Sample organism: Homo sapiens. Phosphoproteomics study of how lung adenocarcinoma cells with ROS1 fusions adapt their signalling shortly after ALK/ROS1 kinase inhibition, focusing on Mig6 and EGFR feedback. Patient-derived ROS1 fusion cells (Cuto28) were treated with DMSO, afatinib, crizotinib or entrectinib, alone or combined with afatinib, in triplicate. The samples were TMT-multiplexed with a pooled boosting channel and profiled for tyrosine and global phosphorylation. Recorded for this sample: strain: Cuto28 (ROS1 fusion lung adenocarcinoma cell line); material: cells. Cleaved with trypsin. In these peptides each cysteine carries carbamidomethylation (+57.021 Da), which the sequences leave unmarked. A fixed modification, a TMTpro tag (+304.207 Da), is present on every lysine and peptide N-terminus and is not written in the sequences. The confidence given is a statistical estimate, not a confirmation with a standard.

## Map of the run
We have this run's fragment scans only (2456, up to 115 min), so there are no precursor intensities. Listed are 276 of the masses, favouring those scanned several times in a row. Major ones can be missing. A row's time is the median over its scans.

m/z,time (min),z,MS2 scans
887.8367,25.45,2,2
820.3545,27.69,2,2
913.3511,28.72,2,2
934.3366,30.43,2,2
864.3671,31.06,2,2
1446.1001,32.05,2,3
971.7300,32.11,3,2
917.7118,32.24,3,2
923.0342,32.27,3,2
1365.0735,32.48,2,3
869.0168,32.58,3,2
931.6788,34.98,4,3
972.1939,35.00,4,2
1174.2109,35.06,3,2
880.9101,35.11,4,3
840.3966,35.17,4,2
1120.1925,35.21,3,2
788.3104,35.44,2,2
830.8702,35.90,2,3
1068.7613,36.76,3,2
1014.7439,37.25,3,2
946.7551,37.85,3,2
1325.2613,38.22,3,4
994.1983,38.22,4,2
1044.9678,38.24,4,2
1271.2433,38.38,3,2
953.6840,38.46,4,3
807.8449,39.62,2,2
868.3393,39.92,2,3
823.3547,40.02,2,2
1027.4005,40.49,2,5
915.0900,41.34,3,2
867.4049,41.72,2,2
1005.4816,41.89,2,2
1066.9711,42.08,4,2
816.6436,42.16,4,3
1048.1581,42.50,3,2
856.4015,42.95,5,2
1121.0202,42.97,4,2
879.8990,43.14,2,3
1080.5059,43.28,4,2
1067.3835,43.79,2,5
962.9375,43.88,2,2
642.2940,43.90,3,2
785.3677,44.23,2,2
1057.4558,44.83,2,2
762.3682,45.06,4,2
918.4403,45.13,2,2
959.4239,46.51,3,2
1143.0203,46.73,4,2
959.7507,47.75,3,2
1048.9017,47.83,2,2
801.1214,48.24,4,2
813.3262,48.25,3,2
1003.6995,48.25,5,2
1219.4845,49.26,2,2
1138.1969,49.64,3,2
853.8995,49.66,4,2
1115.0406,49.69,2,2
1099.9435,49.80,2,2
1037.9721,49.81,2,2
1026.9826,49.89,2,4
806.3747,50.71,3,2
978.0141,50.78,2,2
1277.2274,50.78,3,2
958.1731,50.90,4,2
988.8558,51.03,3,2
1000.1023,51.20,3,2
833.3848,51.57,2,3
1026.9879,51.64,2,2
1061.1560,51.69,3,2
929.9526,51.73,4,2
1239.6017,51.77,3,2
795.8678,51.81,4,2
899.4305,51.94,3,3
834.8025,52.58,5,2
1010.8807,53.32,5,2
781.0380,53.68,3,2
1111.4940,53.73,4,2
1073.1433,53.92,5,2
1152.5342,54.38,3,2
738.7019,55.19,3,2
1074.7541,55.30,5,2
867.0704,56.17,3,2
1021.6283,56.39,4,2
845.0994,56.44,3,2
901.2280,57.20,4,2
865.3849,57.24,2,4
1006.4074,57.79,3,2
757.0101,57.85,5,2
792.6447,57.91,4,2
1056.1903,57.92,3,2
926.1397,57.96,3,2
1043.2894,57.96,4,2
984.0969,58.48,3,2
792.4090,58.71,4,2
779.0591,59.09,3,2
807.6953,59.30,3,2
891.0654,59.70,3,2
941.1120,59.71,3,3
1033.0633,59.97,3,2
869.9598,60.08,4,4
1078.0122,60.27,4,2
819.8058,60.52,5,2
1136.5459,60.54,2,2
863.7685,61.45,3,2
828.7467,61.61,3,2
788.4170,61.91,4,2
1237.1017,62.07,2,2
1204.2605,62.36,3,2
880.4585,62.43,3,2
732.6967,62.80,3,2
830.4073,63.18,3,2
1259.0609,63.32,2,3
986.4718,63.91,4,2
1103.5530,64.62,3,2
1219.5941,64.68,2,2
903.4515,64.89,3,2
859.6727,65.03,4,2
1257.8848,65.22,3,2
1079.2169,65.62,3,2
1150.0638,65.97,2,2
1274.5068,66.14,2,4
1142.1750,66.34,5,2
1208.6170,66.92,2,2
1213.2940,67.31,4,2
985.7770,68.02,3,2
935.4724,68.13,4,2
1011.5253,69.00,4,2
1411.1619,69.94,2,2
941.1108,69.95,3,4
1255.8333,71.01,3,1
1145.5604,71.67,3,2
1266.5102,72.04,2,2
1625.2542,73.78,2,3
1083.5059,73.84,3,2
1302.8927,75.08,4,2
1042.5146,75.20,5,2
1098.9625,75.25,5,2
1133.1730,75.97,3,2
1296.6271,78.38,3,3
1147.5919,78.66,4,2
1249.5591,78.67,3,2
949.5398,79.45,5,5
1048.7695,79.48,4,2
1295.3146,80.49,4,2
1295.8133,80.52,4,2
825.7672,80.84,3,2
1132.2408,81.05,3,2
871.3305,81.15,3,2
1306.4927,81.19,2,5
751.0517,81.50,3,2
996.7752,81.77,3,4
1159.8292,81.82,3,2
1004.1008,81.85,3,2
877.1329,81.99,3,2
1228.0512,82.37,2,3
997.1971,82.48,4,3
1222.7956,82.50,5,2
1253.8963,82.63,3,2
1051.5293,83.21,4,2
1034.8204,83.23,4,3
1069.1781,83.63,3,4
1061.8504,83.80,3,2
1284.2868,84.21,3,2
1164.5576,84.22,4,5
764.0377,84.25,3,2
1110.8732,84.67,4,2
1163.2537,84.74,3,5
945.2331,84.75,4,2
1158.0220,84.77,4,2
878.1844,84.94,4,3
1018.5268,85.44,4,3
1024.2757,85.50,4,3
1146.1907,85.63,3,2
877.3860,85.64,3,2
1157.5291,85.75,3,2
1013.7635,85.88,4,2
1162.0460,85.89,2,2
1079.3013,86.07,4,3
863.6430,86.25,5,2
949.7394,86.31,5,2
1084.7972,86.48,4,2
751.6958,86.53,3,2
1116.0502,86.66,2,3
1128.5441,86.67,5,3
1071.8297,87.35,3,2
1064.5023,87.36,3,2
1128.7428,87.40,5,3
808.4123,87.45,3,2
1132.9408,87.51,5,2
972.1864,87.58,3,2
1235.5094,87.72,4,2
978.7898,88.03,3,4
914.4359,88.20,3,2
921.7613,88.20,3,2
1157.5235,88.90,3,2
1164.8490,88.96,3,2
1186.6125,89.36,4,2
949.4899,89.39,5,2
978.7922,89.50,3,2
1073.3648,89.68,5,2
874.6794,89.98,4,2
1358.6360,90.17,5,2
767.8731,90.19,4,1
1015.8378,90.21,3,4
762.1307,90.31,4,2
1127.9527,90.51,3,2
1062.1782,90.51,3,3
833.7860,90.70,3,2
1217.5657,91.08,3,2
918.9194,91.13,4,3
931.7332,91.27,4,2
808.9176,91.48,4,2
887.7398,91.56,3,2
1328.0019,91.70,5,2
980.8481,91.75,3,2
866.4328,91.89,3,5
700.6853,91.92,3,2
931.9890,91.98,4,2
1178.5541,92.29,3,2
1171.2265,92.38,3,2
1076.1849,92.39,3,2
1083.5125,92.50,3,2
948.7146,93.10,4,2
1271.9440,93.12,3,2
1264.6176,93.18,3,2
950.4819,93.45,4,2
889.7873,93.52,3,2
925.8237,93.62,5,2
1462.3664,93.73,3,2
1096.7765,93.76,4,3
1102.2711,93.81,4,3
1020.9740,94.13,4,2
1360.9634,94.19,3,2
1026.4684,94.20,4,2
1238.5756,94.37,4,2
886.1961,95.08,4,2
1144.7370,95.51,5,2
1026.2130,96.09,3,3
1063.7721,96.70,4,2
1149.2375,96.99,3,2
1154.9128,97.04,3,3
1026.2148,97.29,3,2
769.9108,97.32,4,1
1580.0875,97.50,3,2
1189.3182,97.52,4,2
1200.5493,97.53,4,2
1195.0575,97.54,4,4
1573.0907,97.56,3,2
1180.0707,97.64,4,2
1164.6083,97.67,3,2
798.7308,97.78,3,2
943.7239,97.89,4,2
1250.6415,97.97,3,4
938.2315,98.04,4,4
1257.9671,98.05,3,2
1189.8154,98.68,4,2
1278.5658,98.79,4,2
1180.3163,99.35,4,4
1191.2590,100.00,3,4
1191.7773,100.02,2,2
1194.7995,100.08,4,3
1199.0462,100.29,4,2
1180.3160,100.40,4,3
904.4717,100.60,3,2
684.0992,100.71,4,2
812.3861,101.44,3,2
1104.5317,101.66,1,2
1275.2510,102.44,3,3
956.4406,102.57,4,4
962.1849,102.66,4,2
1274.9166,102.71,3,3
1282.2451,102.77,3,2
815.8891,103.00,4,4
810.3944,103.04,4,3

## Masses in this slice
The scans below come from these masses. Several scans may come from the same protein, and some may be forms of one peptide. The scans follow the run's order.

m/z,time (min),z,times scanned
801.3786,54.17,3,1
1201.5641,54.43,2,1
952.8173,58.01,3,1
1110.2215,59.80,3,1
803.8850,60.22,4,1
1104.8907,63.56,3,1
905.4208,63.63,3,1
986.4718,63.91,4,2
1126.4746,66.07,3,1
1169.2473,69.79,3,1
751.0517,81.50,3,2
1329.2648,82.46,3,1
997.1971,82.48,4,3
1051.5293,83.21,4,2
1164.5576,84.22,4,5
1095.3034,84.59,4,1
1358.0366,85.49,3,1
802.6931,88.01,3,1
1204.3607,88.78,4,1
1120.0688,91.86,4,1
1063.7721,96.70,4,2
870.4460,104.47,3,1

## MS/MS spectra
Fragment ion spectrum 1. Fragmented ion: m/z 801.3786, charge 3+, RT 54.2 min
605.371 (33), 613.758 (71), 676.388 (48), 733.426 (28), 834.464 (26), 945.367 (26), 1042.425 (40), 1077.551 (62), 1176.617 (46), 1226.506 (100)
Peptide: NVSAGTQDVPSPPSDY[Phospho]VER [probable]
Protein: Occludin (OCLN, Q16625)
Explained peaks: y10++ (613.758), b4 (676.388), b6 (834.464), y7 (945.367), y8 (1042.425), b8 (1077.551), b9 (1176.617), y10 (1226.506)

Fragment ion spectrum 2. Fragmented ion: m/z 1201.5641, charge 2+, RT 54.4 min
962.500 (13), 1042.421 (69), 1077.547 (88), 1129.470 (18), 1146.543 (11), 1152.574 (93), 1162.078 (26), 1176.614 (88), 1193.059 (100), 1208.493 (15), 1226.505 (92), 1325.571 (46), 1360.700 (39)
The same neutral mass as scan 1, at another charge and at about the same time. The peaks in common include that scan's b8, b9, y8 and y10.
Peptide: NVSAGTQDVPSPPSDY[Phospho]VER [uncertain]
Protein: Occludin (OCLN, Q16625), if the peptide is right
Explained peaks: y8 (1042.421), b8 (1077.547), precursor-H3PO4++ (1152.574), b9 (1176.614), y10-H2O (1208.493), y10 (1226.505), y11 (1325.571), b11 (1360.700)

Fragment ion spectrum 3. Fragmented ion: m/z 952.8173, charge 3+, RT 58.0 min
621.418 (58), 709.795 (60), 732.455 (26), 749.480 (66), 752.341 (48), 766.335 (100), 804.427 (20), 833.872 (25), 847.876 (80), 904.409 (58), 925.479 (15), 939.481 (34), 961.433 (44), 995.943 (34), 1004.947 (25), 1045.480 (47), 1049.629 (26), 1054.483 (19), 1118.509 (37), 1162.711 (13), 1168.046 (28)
Peptide: HFTNPY[Phospho]CNIYLNSVQVAK [secure]
Protein: Ras GTPase-activating protein 1 (RASA1, P20936)
Explained peaks: y3 (621.418), b8++ (709.795), y4-NH3 (732.455), y4 (749.480), b9++ (766.335), b4 (804.427), b10++ (847.876), b11++ (904.409), b12++ (961.433), b13-H2O++ (995.943), b13++ (1004.947), b14-H2O++ (1045.480), y7 (1049.629), b14++ (1054.483), b15++ (1118.509), y8 (1162.711), b16++ (1168.046)

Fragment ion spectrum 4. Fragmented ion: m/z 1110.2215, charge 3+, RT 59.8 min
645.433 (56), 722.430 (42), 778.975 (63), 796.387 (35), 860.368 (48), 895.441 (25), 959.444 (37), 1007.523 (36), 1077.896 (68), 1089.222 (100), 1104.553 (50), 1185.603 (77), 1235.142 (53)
Peptide: VIQPHGGGSNPLEGTQHLQDVPY[Phospho]VM[Oxidation]VR [uncertain]
Protein: Desmoglein-2 (DSG2, Q14126), if the peptide is right
Explained peaks: b3 (645.433), y6 (860.368), y7-CH4SO (895.441), y7 (959.444), b17++ (1007.523), precursor-NH3+++ (1104.553), b20++ (1185.603), b21++ (1235.142)

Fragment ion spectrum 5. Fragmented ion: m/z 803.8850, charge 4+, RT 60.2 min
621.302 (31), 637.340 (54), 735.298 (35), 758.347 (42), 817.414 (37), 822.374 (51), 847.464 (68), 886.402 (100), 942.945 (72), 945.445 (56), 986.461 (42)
Peptide: MKDCEY[Phospho]QQISPGAAPLPAS[Phospho]PGAR [probable]
Protein: Palmitoyltransferase ZDHHC18 (ZDHHC18, Q9NUE0)
Explained peaks: y13++ (621.302), y7-H3PO4 (637.340), b6++ (758.347), b7++ (822.374), b8++ (886.402), b9++ (942.945), y9 (945.445), b10++ (986.461)

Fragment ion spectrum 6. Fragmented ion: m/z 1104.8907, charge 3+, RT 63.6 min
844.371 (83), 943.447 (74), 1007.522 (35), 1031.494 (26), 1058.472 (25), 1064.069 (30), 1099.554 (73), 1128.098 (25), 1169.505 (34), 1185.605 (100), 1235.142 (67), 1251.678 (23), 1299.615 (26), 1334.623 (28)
Peptide: VIQPHGGGSNPLEGTQHLQDVPY[Phospho]VMVR [probable]
Protein: Desmoglein-2 (DSG2, Q14126)
Explained peaks: y6 (844.371), y7 (943.447), b17++ (1007.522), y17++ (1031.494), y8 (1058.472), b18++ (1064.069), b19++ (1128.098), y9-NH3 (1169.505), b20++ (1185.605), b21++ (1235.142), b10 (1251.678), y10 (1299.615), y24++ (1334.623)

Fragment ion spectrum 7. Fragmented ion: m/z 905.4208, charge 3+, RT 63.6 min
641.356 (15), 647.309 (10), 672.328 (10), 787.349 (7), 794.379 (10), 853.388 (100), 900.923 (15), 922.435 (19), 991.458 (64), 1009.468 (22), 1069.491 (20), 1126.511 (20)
Peptide: VY[Phospho]FQSPPGAAGEGPGGADDEGPVR [probable]
Protein: Protein phosphatase 1 regulatory subunit 14B (PPP1R14B, Q96C90)
Explained peaks: b2 (647.309), y6 (672.328), y7 (787.349), b3 (794.379), y19++ (853.388), b4 (922.435), b5-H2O (991.458), b5 (1009.468), y11 (1069.491), y12 (1126.511)

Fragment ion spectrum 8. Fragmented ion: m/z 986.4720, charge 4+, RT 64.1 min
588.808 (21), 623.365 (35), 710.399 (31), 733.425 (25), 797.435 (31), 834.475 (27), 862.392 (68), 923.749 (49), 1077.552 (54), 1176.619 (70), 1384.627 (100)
Peptide: NVSAGTQDVPSPPSDYVERVDSPMAY[Phospho]SSNGK [outside chance] / NVSAGTQDVPSPPSDY[Phospho]VERVDSPMAYSSNGK [outside chance]
Protein: Occludin (OCLN, Q16625), if the peptide is right
Explained peaks (first sequence): b5 (733.425), b6 (834.475), b8 (1077.552), b9 (1176.619)

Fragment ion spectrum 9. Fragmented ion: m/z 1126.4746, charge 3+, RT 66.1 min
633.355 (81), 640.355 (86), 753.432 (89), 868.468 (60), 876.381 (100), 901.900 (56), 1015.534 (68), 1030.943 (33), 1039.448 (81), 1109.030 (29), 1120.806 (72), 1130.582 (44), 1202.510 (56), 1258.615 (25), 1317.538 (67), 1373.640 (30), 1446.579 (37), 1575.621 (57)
Peptide: DNVY[Phospho]YYDEEGGGEEDQDFDLSQLHR [secure]
Protein: Cadherin-1 (CDH1, P12830)
Explained peaks: b3 (633.355), y5 (640.355), y6 (753.432), y7 (868.468), b4 (876.381), y16++ (901.900), y8 (1015.534), y18++ (1030.943), b5 (1039.448), precursor-NH3+++ (1120.806), b6 (1202.510), y10 (1258.615), b7 (1317.538), y11 (1373.640), b8 (1446.579), b9 (1575.621)

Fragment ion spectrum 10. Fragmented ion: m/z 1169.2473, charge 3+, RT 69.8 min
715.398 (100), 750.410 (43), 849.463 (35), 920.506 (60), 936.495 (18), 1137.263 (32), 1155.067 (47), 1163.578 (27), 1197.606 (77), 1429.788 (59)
Peptide: QESTVSFNPY[Phospho]EPELAPWAADKGPQR [probable]
Protein: Tyrosine-protein kinase SYK (SYK, P43405)
Explained peaks: y10++ (715.398), b5 (849.463), y14++ (920.506), b6 (936.495), y17++ (1155.067), precursor-NH3+++ (1163.578), b8 (1197.606), y10 (1429.788)

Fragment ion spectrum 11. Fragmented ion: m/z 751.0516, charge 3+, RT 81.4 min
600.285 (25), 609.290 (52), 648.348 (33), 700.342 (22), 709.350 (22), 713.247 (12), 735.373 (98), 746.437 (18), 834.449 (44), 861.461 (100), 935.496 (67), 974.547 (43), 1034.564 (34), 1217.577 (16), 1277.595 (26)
Peptide: LSPGSDIY[Phospho]VTVSSMALAR [probable]
Protein: Signal-induced proliferation-associated 1-like protein 1 (SIPA1L1, O43166)
Explained peaks: y6 (648.348), b5 (746.437), y8 (834.449), b6 (861.461), y9 (935.496), b7 (974.547), y10 (1034.564), b8 (1217.577), y11 (1277.595)

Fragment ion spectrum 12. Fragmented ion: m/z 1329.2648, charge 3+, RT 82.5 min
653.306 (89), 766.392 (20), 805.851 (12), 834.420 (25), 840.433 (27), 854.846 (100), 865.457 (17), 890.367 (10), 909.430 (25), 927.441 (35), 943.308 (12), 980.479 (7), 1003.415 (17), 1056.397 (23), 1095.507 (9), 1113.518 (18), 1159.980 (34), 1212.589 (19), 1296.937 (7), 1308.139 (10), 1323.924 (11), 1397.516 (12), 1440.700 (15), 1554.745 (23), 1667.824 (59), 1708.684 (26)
Peptide: TSSEMSWVDLNIPDTPEAPPCY[Phospho]MDVIPEDHR [probable]
Protein: Thioredoxin-interacting protein (TXNIP, Q9H3M7)
Explained peaks: y5 (653.306), y6 (766.392), y13++ (854.846), y7 (865.457), y14++ (890.367), b6-H2O (909.430), b6 (927.441), y8 (980.479), y16++ (1003.415), b7-H2O (1095.507), b7 (1113.518), y19++ (1159.980), b8 (1212.589), b10 (1440.700), b11 (1554.745), b12 (1667.824), y13 (1708.684)

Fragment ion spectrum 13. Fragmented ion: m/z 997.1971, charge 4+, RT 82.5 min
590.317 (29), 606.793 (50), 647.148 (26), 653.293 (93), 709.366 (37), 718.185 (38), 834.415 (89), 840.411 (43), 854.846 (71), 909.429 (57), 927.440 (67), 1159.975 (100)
The same neutral mass as scan 12, at another charge and at about the same time. The peaks in common include that scan's b6, y5, y13++ and y19++.
Peptide: TSSEMSWVDLNIPDTPEAPPCY[Phospho]MDVIPEDHR [uncertain]
Protein: Thioredoxin-interacting protein (TXNIP, Q9H3M7), if the peptide is right
Explained peaks: y5 (653.293), b4 (709.366), b5 (840.411), y13++ (854.846), b6-H2O (909.429), b6 (927.440), y19++ (1159.975)

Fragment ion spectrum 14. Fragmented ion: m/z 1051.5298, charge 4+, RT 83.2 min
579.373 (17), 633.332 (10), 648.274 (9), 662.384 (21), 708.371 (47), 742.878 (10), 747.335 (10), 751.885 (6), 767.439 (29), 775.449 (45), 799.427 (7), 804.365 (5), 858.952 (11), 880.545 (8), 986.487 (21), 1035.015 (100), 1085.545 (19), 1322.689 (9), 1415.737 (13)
Peptide: ELDLPSQDNVSLTSTETPPPLY[Phospho]VGPCQLGMQK [probable]
Protein: Inactive rhomboid protein 1 (RHBDF1, Q96CC6)
Explained peaks: y2 (579.373), y8++ (633.332), int. PPPLY[Phospho] (648.274), y4 (767.439), b4 (775.449), y14++ (986.487), y15++ (1035.015), y16++ (1085.545), y9 (1322.689), b10 (1415.737)

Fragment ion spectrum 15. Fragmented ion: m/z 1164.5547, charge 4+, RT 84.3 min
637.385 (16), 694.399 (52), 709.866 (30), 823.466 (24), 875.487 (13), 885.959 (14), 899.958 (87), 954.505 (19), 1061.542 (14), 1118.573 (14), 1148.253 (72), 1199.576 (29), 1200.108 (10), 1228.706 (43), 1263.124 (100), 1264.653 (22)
Peptide: DNLIDAN[Deamidated]GGSRPPWPPLEYQPY[Phospho]QSIYVGGMMEGEGK [probable]
Protein: Breakpoint cluster region protein (BCR, P11274)
Explained peaks: y3 (637.385), y4 (694.399), b11++ (709.866), b5 (875.487), b14++ (899.958), y6 (954.505), b7 (1061.542), b8 (1118.573), y9 (1199.576)

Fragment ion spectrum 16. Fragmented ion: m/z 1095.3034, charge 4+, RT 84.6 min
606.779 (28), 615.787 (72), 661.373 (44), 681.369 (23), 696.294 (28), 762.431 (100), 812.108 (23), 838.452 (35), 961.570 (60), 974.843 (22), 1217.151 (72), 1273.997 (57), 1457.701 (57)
Peptide: EVQTPQY[Phospho]LNPFDEPEAFVTIKDS[Phospho]PPQSTK [uncertain]
Protein: EH domain-binding protein 1 (EHBP1, Q8NDI1), if the peptide is right
Explained peaks: b4 (762.431), y9++ (838.452), y6 (961.570), y16++ (1217.151), b9 (1457.701)

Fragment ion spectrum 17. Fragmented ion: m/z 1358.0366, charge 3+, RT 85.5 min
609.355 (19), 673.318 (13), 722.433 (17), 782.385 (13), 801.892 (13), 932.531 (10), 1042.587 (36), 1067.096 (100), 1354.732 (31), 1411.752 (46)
Peptide: NVIATETSY[Phospho]VTGSTMPPTTVILGPSQPQSLIVTER [uncertain] / NVIATETS[Phospho]YVTGSTMPPTTVILGPSQPQSLIVTER [outside chance]
Protein: Desmoglein-2 (DSG2, Q14126), if the peptide is right
Explained peaks (first sequence): b6 (932.531), y9 (1042.587), y20++ (1067.096), y12 (1354.732), y13 (1411.752)

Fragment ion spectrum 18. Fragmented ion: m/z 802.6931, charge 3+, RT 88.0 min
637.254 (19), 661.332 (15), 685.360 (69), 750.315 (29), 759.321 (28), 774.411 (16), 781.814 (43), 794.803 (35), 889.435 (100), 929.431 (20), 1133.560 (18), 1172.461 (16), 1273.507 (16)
Peptide: IY[Phospho]IDPFTY[Phospho]EDPNEAVR [probable]
Protein: Ephrin type-B receptor 1 (EPHB1, P54762) (or a close relative)
Explained peaks: y10++ (637.254), b2 (661.332), y6 (685.360), y12-H2O++ (750.315), y12++ (759.321), b3 (774.411), b4 (889.435), y8 (929.431), b6 (1133.560), y9 (1172.461), y10 (1273.507)

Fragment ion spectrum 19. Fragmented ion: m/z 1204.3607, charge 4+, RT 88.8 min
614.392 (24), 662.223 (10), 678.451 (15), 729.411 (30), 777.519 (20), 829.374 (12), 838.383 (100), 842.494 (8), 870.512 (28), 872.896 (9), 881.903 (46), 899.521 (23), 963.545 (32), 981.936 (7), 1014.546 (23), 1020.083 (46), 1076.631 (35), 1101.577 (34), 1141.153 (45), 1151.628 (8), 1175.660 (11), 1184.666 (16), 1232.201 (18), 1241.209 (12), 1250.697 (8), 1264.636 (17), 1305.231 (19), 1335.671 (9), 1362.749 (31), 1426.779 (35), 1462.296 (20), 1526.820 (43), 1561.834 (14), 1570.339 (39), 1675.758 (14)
Peptide: FLLVGDSDVGKGEILESLQDGAAESPY[Phospho]AYSN[Deamidated]GIDYK [probable]
Protein: Ras-related protein Rab-40C (RAB40C, Q96S21)
Explained peaks: int. PY[Phospho]AYS (662.223), b3 (678.451), y3 (729.411), b4 (777.519), y11-H2O++ (829.374), y11++ (838.383), y4 (842.494), b11++ (870.512), y12-H2O++ (872.896), y12++ (881.903), y5 (899.521), b13++ (963.545), y14++ (981.936), y6 (1014.546), b14++ (1020.083), b15++ (1076.631), y7 (1101.577), b16++ (1141.153), b8 (1151.628), b17-H2O++ (1175.660), b17++ (1184.666), b18-H2O++ (1232.201), b18++ (1241.209), b9 (1250.697), y8 (1264.636), b19++ (1305.231), y9 (1335.671), b20++ (1362.749), b22++ (1426.779), b23++ (1462.296), b24++ (1526.820), b25-NH3++ (1561.834), b25++ (1570.339), y11 (1675.758)

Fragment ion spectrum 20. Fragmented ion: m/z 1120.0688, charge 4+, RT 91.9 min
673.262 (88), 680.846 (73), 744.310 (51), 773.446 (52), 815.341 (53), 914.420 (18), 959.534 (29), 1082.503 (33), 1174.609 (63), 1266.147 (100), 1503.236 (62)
Peptide: LPEEWSQWLGGSSWPGYVRPLPPAAIESPAVAAPAY[Phospho]SR [uncertain]
Protein: Heat shock protein beta-1 (HSPB1, P04792), if the peptide is right
Explained peaks: y5 (673.262), y6 (744.310), b4 (773.446), y7 (815.341), y8 (914.420), b5 (959.534), y10 (1082.503), b7 (1174.609)

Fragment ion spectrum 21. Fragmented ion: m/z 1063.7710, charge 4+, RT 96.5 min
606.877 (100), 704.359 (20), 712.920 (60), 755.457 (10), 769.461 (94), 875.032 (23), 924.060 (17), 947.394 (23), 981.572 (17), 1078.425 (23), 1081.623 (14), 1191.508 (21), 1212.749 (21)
Peptide: RPMSIPIIPDIPIVDAQSGEDYDSFLMY[Phospho]SDDVLR [favoured] / RPMSIPIIPDIPIVDAQSGEDY[Phospho]DSFLMYSDDVLR [outside chance]
Protein: Integrin beta-4 (ITGB4, P16144)
Explained peaks (first sequence): b8++ (606.877), y6 (704.359), b10++ (712.920), b11++ (769.461), b14++ (924.060), y7 (947.394), b15++ (981.572), y8 (1078.425), y9 (1191.508), b8 (1212.749)

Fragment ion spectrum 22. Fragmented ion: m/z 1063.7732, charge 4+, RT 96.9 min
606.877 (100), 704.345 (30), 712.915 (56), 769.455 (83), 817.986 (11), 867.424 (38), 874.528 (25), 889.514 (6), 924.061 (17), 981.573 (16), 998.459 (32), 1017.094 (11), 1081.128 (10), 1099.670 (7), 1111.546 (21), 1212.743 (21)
Peptide: RPMSIPIIPDIPIVDAQSGEDY[Phospho]DSFLMYSDDVLR [probable]
Protein: Integrin beta-4 (ITGB4, P16144)
Explained peaks: b8++ (606.877), b10++ (712.915), b11++ (769.455), b12++ (817.986), y7 (867.424), b13++ (874.528), b5 (889.514), b14++ (924.061), b15++ (981.573), y8 (998.459), b16++ (1017.094), b17++ (1081.128), b7 (1099.670), y9 (1111.546), b8 (1212.743)

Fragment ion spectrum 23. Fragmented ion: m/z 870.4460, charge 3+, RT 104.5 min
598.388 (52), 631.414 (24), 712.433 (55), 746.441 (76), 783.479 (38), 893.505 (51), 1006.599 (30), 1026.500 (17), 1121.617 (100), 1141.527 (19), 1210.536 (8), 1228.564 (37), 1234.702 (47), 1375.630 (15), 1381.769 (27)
Peptide: VVQDFIDIFSDY[Phospho]ANFK [secure]
Protein: Receptor-type tyrosine-protein phosphatase epsilon (PTPRE, P23469)
Explained peaks: y2 (598.388), b3 (631.414), y3 (712.433), b4 (746.441), y4 (783.479), b5 (893.505), b6 (1006.599), y5 (1026.500), b7 (1121.617), y6 (1141.527), y7-H2O (1210.536), y7 (1228.564), b8 (1234.702), y8 (1375.630), b9 (1381.769)

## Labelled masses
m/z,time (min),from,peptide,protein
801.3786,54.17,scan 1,NVSAGTQDVPSPPSDY[Phospho]VER,OCLN
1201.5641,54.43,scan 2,NVSAGTQDVPSPPSDY[Phospho]VER (uncertain),"OCLN, if the peptide is right"
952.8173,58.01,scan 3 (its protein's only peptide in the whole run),HFTNPY[Phospho]CNIYLNSVQVAK,RASA1 (rests on one peptide)
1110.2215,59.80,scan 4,VIQPHGGGSNPLEGTQHLQDVPY[Phospho]VM[Oxidation]VR (uncertain),"DSG2, if the peptide is right"
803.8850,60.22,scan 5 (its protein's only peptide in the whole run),MKDCEY[Phospho]QQISPGAAPLPAS[Phospho]PGAR,ZDHHC18 (rests on one peptide)
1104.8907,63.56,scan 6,VIQPHGGGSNPLEGTQHLQDVPY[Phospho]VMVR,DSG2
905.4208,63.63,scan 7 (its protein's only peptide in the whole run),VY[Phospho]FQSPPGAAGEGPGGADDEGPVR,PPP1R14B (rests on one peptide)
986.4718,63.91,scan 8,NVSAGTQDVPSPPSDYVERVDSPMAY[Phospho]SSNGK (only a guess),"OCLN, if the peptide is right"
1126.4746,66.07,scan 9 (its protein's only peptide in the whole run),DNVY[Phospho]YYDEEGGGEEDQDFDLSQLHR,CDH1 (rests on one peptide)
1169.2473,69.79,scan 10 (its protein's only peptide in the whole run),QESTVSFNPY[Phospho]EPELAPWAADKGPQR,SYK (rests on one peptide)
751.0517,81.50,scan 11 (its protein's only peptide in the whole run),LSPGSDIY[Phospho]VTVSSMALAR,SIPA1L1 (rests on one peptide)
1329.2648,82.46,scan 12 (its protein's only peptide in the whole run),TSSEMSWVDLNIPDTPEAPPCY[Phospho]MDVIPEDHR,TXNIP (rests on one peptide)
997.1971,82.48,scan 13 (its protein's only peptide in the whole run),TSSEMSWVDLNIPDTPEAPPCY[Phospho]MDVIPEDHR (uncertain),"TXNIP, if the peptide is right (rests on one peptide)"
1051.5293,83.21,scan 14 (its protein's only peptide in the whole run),ELDLPSQDNVSLTSTETPPPLY[Phospho]VGPCQLGMQK,RHBDF1 (rests on one peptide)
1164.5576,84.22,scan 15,DNLIDAN[Deamidated]GGSRPPWPPLEYQPY[Phospho]QSIYVGGMMEGEGK,BCR
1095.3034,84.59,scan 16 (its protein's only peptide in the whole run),EVQTPQY[Phospho]LNPFDEPEAFVTIKDS[Phospho]PPQSTK (uncertain),"EHBP1, if the peptide is right (rests on one peptide)"
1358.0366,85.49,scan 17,NVIATETSY[Phospho]VTGSTMPPTTVILGPSQPQSLIVTER (only a guess),"DSG2, if the peptide is right"
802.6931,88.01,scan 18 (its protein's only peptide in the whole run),IY[Phospho]IDPFTY[Phospho]EDPNEAVR,EPHB1 (or a close relative) (rests on one peptide)
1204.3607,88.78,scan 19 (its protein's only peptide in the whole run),FLLVGDSDVGKGEILESLQDGAAESPY[Phospho]AYSN[Deamidated]GIDYK,RAB40C (rests on one peptide)
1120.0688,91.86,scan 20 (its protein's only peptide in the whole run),LPEEWSQWLGGSSWPGYVRPLPPAAIESPAVAAPAY[Phospho]SR (uncertain),"HSPB1, if the peptide is right (rests on one peptide)"
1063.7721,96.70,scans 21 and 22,RPMSIPIIPDIPIVDAQSGEDY[Phospho]DSFLMYSDDVLR,ITGB4
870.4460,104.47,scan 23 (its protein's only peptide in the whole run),VVQDFIDIFSDY[Phospho]ANFK,PTPRE (rests on one peptide)